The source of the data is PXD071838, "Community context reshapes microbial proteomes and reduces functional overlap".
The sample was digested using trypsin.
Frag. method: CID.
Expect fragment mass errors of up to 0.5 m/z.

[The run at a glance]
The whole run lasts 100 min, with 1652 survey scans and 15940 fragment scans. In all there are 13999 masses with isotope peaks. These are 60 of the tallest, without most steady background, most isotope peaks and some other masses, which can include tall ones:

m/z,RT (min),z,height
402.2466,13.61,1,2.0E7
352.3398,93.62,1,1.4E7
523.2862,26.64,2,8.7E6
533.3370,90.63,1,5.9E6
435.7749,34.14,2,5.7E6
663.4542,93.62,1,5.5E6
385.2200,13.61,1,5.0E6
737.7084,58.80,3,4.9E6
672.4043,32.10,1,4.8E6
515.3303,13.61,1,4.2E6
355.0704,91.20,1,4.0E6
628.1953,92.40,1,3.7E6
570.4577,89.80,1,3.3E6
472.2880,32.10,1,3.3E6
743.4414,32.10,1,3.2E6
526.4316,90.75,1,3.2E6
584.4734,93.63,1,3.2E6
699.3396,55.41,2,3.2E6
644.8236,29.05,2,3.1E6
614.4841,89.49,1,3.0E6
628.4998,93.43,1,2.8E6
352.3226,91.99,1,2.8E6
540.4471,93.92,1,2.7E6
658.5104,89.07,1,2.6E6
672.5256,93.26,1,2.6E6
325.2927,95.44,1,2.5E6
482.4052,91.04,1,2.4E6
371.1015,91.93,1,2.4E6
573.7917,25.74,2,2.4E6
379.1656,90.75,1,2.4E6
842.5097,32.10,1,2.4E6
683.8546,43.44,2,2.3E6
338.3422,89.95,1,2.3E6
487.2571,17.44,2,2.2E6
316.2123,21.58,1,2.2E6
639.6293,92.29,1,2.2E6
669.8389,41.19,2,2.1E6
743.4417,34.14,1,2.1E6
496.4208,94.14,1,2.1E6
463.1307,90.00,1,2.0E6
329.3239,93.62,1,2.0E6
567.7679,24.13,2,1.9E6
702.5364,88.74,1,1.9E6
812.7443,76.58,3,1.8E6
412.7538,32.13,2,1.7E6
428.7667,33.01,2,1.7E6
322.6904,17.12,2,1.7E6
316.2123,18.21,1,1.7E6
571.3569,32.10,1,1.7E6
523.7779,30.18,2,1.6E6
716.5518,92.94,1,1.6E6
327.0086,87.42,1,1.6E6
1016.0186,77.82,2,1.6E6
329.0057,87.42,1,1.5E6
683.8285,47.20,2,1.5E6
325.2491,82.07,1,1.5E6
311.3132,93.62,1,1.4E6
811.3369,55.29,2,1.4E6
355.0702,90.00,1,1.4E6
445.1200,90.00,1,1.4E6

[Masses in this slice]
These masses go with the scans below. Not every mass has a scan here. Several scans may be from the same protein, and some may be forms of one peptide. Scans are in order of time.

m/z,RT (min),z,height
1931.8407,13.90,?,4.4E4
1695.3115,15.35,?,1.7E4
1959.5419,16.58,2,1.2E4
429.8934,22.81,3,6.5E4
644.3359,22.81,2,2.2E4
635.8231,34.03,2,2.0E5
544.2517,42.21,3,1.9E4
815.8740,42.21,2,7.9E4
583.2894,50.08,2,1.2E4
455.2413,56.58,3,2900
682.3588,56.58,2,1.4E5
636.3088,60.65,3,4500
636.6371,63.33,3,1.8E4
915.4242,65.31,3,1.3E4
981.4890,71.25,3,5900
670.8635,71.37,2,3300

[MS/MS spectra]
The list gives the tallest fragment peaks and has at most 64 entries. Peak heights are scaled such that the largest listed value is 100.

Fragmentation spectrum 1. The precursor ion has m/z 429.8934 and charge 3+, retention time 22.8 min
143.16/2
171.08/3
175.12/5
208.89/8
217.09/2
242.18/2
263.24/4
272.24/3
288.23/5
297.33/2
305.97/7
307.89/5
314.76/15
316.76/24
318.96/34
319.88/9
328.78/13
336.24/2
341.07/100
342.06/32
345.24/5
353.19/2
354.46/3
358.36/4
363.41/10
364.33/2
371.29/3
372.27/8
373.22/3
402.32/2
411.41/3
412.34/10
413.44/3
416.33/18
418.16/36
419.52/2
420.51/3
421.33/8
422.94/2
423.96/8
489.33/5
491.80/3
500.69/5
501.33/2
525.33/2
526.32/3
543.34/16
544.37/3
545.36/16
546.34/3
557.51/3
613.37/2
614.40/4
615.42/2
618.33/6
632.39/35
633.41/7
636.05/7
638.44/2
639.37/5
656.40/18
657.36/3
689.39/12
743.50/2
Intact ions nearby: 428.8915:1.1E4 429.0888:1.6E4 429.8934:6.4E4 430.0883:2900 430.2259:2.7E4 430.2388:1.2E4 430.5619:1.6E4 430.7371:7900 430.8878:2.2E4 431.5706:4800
Candidate: QREEISEQIR (99%)
From: Formate acetyltransferase (SAMN02745229_02783, A0A1M5ZWD1, Butyrivibrio fibrisolvens)
Explained peaks: 175.12 y1, 288.23 y2, 416.33 y3, 208.89 y3++, 545.36 y4, 632.39 y5, 316.76 y5++, 543.34 b4, 656.40 b5, 328.78 b5++, 743.50 b6, 372.27 b6++, 557.51 b9++, 614.40 y5-H2O, 526.32 b4-NH3, 363.41 b6-H2O++, 544.37 b4 isotope, 546.34 y4 isotope, 615.42 y5-H2O isotope, 633.41 y5 isotope, 657.36 b5 isotope

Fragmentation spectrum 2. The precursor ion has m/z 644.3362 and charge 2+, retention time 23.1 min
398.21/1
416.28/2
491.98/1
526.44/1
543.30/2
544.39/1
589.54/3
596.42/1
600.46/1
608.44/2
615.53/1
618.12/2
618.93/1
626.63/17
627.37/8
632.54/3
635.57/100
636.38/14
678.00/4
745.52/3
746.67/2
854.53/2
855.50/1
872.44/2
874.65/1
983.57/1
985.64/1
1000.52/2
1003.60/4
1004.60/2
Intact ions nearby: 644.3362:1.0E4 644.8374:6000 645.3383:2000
Same neutral mass as scan 1, in a different charge state and at about the same time. The peaks in common include that scan's b4, y3 and y5.
Candidate: QREEISEQIR (99%)
From: Formate acetyltransferase (SAMN02745229_02783, A0A1M5ZWD1, Butyrivibrio fibrisolvens)
Explained peaks: 416.28 y3, 632.54 y5, 745.52 y6, 1003.60 y8, 543.30 b4, 872.44 b7, 1000.52 b8, 635.57 parent-H2O++, 746.67 y6 isotope, 1004.60 y8 isotope

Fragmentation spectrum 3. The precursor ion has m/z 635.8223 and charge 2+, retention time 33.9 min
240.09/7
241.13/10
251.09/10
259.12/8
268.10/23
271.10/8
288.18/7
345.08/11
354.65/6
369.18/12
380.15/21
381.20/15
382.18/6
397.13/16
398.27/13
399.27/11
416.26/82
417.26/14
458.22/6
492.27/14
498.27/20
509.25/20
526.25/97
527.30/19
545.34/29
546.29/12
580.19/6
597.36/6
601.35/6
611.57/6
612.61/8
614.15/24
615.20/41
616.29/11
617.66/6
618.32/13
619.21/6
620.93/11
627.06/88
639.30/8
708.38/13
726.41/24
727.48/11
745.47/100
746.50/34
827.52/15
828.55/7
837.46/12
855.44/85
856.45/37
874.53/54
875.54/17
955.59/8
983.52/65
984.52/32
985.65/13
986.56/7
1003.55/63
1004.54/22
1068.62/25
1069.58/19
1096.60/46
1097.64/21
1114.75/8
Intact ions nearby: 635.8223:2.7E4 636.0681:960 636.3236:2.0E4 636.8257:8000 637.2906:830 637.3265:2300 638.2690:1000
Compared with scan 2, this peptide measures about 17.03 Da lighter. Recurring here: scan 2's y3, y6 and y8. Moved by the same mass: that scan's b4 to 526.25, b7 to 855.44, b8 to 983.52.
Candidate: [Gln->pyro-Glu]-QREEISEQIR (99%)
From: Formate acetyltransferase (SAMN02745229_02783, A0A1M5ZWD1, Butyrivibrio fibrisolvens)
Explained peaks: 288.18 y2, 416.26 y3, 545.34 y4, 745.47 y6, 874.53 y7, 1003.55 y8, 268.10 b2, 397.13 b3, 526.25 b4, 639.30 b5, 726.41 b6, 855.44 b7, 983.52 b8, 492.27 b8++, 1096.60 b9, 251.09 b2-NH3, 380.15 b3-NH3, 509.25 b4-NH3, 708.38 b6-H2O, 837.46 b7-H2O, 240.09 a2, 369.18 a3, 498.27 a4, 955.59 a8, 1068.62 a9, 627.06 parent-H2O++, 417.26 y3 isotope, 546.29 y4 isotope, 746.50 y6 isotope, 856.45 b7 isotope, 875.54 y7 isotope, 984.52 b8 isotope, 1004.54 y8 isotope, 1097.64 b9 isotope

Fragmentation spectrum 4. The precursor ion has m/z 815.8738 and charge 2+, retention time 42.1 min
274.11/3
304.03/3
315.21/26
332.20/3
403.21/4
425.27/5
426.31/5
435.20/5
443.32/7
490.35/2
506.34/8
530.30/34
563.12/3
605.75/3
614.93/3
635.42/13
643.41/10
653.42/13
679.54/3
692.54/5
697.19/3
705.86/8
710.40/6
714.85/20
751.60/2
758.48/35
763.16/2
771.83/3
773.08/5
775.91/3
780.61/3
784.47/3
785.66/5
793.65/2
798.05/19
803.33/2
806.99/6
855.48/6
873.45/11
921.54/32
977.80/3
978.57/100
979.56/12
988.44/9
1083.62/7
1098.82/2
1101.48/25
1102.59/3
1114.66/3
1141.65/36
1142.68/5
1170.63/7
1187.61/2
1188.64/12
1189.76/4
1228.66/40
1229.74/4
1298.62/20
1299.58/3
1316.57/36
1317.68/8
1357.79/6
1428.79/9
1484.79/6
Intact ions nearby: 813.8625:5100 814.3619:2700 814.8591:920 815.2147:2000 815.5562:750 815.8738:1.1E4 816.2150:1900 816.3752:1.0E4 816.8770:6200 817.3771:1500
Candidate: AMAESYGYDISQPAK (99%)
From: Formate acetyltransferase (SAMN02745229_02783, A0A1M5ZWD1, Butyrivibrio fibrisolvens)
Explained peaks: 315.21 y3, 443.32 y4, 530.30 y5, 643.41 y6, 758.48 y7, 921.54 y8, 978.57 y9, 1141.65 y10, 1228.66 y11, 614.93 y11++, 1357.79 y12, 679.54 y12++, 1428.79 y13, 714.85 y13++, 780.61 y14++, 274.11 b3, 403.21 b4, 490.35 b5, 653.42 b6, 710.40 b7, 873.45 b8, 988.44 b9, 1101.48 b10, 1188.64 b11, 1316.57 b12, 1484.79 b14, 425.27 y4-H2O, 426.31 y4-NH3, 635.42 b6-H2O, 855.48 b8-H2O, 1083.62 b10-H2O, 1170.63 b11-H2O, 1298.62 b12-H2O, 806.99 parent-H2O++, 979.56 y9 isotope, 1102.59 b10 isotope, 1142.68 y10 isotope, 1189.76 b11 isotope, 1229.74 y11 isotope, 1317.68 b12 isotope

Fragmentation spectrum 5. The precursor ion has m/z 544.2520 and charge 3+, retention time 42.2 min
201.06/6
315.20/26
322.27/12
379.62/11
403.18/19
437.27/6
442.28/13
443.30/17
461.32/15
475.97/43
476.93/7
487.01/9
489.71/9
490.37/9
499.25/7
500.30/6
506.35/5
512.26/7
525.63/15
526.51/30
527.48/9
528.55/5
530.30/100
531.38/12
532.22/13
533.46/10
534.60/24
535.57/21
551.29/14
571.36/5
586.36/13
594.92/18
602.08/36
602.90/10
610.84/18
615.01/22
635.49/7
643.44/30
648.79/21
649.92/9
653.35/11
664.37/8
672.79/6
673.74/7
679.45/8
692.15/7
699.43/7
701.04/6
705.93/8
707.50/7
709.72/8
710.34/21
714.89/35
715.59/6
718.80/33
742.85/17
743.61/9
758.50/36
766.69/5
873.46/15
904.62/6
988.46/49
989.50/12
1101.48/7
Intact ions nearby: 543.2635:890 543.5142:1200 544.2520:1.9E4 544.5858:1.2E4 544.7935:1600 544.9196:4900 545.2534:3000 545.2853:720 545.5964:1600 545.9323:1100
Same neutral mass as scan 4, at another charge and at about the same time. The peaks in common include scan 4's y3, y4, y5, y6, y7, y11++, y12++ and y13++.
Candidate: AMAESYGYDISQPAK (99%)
From: Formate acetyltransferase (SAMN02745229_02783, A0A1M5ZWD1, Butyrivibrio fibrisolvens)
Explained peaks: 315.20 y3, 443.30 y4, 530.30 y5, 643.44 y6, 322.27 y6++, 758.50 y7, 379.62 y7++, 461.32 y8++, 489.71 y9++, 571.36 y10++, 615.01 y11++, 679.45 y12++, 714.89 y13++, 403.18 b4, 653.35 b6, 710.34 b7, 873.46 b8, 437.27 b8++, 988.46 b9, 1101.48 b10, 551.29 b10++, 594.92 b11++, 707.50 b13++, 742.85 b14++, 512.26 y5-H2O, 705.93 y13-H2O++, 531.38 y5 isotope, 989.50 b9 isotope

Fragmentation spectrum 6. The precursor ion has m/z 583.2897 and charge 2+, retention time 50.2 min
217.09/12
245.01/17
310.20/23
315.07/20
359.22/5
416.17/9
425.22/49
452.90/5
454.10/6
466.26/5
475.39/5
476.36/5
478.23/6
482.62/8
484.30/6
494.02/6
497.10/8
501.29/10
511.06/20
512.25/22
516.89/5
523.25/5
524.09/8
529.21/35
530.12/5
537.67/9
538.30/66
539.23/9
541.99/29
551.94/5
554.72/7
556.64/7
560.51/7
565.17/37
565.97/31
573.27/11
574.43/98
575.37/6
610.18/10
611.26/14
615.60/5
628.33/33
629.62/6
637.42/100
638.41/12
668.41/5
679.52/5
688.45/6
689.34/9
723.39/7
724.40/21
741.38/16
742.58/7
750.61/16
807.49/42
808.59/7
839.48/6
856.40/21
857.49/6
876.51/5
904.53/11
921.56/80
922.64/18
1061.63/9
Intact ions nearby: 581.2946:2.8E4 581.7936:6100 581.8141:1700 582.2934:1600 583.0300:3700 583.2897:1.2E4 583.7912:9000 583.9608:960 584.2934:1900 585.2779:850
Candidate: DENGLVIDYK (99%)
From: Formate acetyltransferase (SAMN02745229_02783, A0A1M5ZWD1, Butyrivibrio fibrisolvens)
Explained peaks: 310.20 y2, 425.22 y3, 538.30 y4, 637.42 y5, 750.61 y6, 807.49 y7, 921.56 y8, 245.01 b2, 359.22 b3, 416.17 b4, 529.21 b5, 628.33 b6, 741.38 b7, 856.40 b8, 904.53 y8-NH3, 512.25 b5-NH3, 611.26 b6-NH3, 723.39 b7-H2O, 724.40 b7-NH3, 839.48 b8-NH3, 217.09 a2, 501.29 a5, 574.43 parent-H2O++, 530.12 b5 isotope, 539.23 y4 isotope, 638.41 y5 isotope, 808.59 y7 isotope, 857.49 b8 isotope, 922.64 y8 isotope

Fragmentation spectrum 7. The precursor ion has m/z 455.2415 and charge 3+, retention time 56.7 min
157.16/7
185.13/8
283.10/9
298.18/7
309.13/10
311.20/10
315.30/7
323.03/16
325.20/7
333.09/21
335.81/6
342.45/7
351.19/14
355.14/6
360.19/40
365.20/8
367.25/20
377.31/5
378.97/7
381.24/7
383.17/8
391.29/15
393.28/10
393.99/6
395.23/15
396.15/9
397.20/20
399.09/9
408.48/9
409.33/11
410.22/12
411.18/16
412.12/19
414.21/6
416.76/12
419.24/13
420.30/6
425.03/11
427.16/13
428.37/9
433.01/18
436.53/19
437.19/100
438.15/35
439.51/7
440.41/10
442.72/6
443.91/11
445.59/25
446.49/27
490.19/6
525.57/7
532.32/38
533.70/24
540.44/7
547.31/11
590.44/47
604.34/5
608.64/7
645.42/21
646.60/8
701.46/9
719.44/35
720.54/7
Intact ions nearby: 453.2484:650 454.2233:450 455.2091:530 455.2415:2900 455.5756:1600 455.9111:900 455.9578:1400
Candidate: ALLYAIN[Deamidated]GGVDEK (99%)
From: Formate acetyltransferase (SAMN02745229_02783, A0A1M5ZWD1, Butyrivibrio fibrisolvens)
Explained peaks: 391.29 y3, 490.19 y4, 547.31 y5, 604.34 y6, 719.44 y7, 360.19 y7++, 416.76 y8++, 590.44 y11++, 185.13 b2, 298.18 b3, 532.32 b5, 645.42 b6, 409.33 b8++, 157.16 a2, 646.60 b6 isotope, 720.54 y7 isotope

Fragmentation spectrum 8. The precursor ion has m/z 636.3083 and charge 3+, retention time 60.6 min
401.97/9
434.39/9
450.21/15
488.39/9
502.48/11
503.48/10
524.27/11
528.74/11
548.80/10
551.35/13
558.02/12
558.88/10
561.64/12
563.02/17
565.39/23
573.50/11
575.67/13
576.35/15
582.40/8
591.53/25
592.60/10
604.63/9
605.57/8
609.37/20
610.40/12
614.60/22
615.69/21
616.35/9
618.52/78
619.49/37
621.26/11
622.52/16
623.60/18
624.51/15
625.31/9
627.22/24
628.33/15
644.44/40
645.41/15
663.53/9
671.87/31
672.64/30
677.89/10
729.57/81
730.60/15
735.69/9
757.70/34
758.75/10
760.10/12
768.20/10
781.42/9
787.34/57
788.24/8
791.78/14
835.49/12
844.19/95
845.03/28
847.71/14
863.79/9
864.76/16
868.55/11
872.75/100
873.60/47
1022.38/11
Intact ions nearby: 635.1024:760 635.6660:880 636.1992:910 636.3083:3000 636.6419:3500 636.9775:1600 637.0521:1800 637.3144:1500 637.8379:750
Candidate: YGNDDDRADQIGVDLLK (99%)
From: Formate acetyltransferase (SAMN02745229_02783, A0A1M5ZWD1, Butyrivibrio fibrisolvens)
Explained peaks: 488.39 y4, 644.44 y6, 757.70 y7, 614.60 y11++, 671.87 y12++, 729.57 y13++, 787.34 y14++, 844.19 y15++, 872.75 y16++, 450.21 b4, 565.39 b5, 768.20 b14++, 645.41 y6 isotope, 758.75 y7 isotope

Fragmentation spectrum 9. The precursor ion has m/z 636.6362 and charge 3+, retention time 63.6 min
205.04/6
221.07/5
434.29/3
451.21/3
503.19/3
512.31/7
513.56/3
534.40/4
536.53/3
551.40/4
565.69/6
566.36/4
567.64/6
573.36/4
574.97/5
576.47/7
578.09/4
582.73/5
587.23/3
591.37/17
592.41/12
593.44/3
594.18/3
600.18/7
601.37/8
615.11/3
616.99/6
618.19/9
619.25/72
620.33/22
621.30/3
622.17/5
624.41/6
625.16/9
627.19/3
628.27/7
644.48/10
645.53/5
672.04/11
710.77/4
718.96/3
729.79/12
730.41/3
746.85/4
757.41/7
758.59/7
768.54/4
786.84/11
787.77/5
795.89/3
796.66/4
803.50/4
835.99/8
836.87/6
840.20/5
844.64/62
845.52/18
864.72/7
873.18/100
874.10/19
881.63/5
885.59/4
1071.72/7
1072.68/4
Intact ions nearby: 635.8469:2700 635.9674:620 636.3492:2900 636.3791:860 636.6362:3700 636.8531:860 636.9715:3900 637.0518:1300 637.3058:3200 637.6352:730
Against scan 8, the neutral mass is about 0.98 Da heavier. The peaks in common include scan 8's b14++, y6, y7, y12++, y13++, y14++, y15++ and y16++.
Candidate: YGN[Deamidated]DDDRADQIGVDLLK (95%)
From: Formate acetyltransferase (SAMN02745229_02783, A0A1M5ZWD1, Butyrivibrio fibrisolvens)
Explained peaks: 644.48 y6, 757.41 y7, 885.59 y8, 1071.72 y10, 536.53 y10++, 672.04 y12++, 729.79 y13++, 786.84 y14++, 844.64 y15++, 873.18 y16++, 221.07 b2, 451.21 b4, 566.36 b5, 512.31 b9++, 768.54 b14++, 881.63 b16++, 645.53 y6 isotope, 1072.68 y10 isotope

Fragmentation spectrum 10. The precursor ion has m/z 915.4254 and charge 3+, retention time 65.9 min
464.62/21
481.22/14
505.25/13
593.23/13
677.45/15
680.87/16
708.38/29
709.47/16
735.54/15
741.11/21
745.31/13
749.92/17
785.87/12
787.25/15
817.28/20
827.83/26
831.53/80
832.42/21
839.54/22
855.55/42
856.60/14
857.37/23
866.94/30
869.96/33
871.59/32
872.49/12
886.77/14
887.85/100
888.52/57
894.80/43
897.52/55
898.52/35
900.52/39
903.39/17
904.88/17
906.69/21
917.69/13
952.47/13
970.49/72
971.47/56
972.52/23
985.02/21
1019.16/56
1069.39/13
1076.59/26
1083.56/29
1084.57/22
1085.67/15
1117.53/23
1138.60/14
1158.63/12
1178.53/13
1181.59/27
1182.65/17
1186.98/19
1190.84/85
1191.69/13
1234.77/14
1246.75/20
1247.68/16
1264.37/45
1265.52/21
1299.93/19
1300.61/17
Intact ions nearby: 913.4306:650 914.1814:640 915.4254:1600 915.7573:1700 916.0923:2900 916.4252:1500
Candidate: HM[Oxidation]QVGPAYAPITSEYLDFDEVM[Oxidation]AK (98%)
From: Formate acetyltransferase (SAMN02745229_02783, A0A1M5ZWD1, Butyrivibrio fibrisolvens)
Explained peaks: 593.23 y5, 708.38 y6, 855.55 y7, 970.49 y8, 1083.56 y9, 1246.75 y10, 900.52 b8, 1181.59 b11, 749.92 b14++, 831.53 b15++, 1019.16 b18++, 1076.59 b19++, 1190.84 b21++, 1264.37 b22++, 1299.93 b23++, 952.47 y8-H2O, 887.85 b16++ or y15++, 709.47 y6 isotope, 856.60 y7 isotope, 1084.57 y9 isotope, 1182.65 b11 isotope, 1247.68 y10 isotope

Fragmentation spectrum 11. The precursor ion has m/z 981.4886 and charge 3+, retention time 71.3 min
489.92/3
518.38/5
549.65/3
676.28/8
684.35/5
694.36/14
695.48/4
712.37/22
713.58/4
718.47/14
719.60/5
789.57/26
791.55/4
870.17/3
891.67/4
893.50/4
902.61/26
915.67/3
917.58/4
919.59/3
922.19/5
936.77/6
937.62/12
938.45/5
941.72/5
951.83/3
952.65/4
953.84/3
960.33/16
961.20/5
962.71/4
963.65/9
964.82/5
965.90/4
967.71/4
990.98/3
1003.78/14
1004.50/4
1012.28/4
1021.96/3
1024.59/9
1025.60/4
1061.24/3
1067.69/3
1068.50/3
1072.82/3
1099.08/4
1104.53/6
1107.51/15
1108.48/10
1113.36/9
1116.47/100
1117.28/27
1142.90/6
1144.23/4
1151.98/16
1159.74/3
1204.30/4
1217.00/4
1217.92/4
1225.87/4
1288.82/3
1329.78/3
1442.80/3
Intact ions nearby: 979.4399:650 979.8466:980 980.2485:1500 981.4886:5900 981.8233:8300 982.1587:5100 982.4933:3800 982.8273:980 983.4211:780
Candidate: AAYTSFAPGASPSYGAEQNGLLASLNSVAK (90%)
From: Formate acetyltransferase (SAMN02745229_02783, A0A1M5ZWD1, Butyrivibrio fibrisolvens)
Explained peaks: 518.38 y5, 718.47 y7, 789.57 y8, 902.61 y9, 1072.82 y11, 960.33 y19++, 1003.78 y20++, 1067.69 y22++, 1116.47 y23++, 1151.98 y24++, 712.37 b7, 937.62 b10, 1024.59 b11, 1113.36 b23++, 694.36 b7-H2O, 791.55 b8-H2O, 919.59 b10-H2O, 695.48 b7-H2O isotope, 719.60 y7 isotope, 938.45 b10 isotope, 1025.60 b11 isotope

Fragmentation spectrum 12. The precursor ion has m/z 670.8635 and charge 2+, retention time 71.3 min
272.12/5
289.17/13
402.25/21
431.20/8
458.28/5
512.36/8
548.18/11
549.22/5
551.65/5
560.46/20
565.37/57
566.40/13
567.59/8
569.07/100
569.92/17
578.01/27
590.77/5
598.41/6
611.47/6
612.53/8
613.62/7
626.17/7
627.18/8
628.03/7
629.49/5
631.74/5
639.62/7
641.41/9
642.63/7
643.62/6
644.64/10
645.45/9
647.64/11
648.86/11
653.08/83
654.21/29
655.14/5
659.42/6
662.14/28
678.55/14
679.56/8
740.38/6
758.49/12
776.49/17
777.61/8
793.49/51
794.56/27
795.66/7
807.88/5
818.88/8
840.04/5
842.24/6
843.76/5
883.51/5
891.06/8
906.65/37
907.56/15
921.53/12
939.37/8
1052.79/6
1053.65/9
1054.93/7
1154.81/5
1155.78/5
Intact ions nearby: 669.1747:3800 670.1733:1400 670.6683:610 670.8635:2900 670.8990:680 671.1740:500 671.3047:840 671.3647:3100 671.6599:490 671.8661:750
Candidate: VSTFLDIYINR (99%)
From: Formate acetyltransferase (SAMN02745229_02783, A0A1M5ZWD1, Butyrivibrio fibrisolvens)
Explained peaks: 289.17 y2, 402.25 y3, 565.37 y4, 678.55 y5, 793.49 y6, 906.65 y7, 1053.65 y8, 1154.81 y9, 578.01 y9++, 776.49 b7, 939.37 b8, 1052.79 b9, 272.12 y2-NH3, 569.07 y9-H2O++, 758.49 b7-H2O, 921.53 b8-H2O, 662.14 parent-H2O++, 566.40 y4 isotope, 777.61 b7 isotope, 794.56 y6 isotope, 907.56 y7 isotope

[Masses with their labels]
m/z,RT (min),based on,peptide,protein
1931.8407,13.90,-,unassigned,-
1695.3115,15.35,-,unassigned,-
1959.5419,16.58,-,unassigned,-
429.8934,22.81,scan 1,QREEISEQIR,Formate acetyltransferase (A0A1M5ZWD1)
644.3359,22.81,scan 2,QREEISEQIR,Formate acetyltransferase (A0A1M5ZWD1)
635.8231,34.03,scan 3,[Gln->pyro-Glu]-QREEISEQIR,Formate acetyltransferase (A0A1M5ZWD1)
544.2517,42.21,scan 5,AMAESYGYDISQPAK,Formate acetyltransferase (A0A1M5ZWD1)
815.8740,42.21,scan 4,AMAESYGYDISQPAK,Formate acetyltransferase (A0A1M5ZWD1)
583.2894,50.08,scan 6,DENGLVIDYK,Formate acetyltransferase (A0A1M5ZWD1)
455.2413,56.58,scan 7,ALLYAIN[Deamidated]GGVDEK,Formate acetyltransferase (A0A1M5ZWD1)
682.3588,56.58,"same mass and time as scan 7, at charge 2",ALLYAIN[Deamidated]GGVDEK,Formate acetyltransferase (A0A1M5ZWD1)
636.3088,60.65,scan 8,YGNDDDRADQIGVDLLK,Formate acetyltransferase (A0A1M5ZWD1)
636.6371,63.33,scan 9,YGN[Deamidated]DDDRADQIGVDLLK,Formate acetyltransferase (A0A1M5ZWD1)
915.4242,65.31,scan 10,HM[Oxidation]QVGPAYAPITSEYLDFDEVM[Oxidation]AK,Formate acetyltransferase (A0A1M5ZWD1)
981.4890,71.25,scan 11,AAYTSFAPGASPSYGAEQNGLLASLNSVAK,Formate acetyltransferase (A0A1M5ZWD1)
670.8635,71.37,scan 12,VSTFLDIYINR,Formate acetyltransferase (A0A1M5ZWD1)

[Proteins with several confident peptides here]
- Scans 1, 2, 3, 4, 5, 6, 7, 8, 9, 10, 11 and 12: 8 peptides of Formate acetyltransferase (SAMN02745229_02783, A0A1M5ZWD1, Butyrivibrio fibrisolvens). These scans cover residues 222-231, 238-252, 282-292, 443-455, 463-486, 557-566, 574-590 and 632-661 of its 764 residues.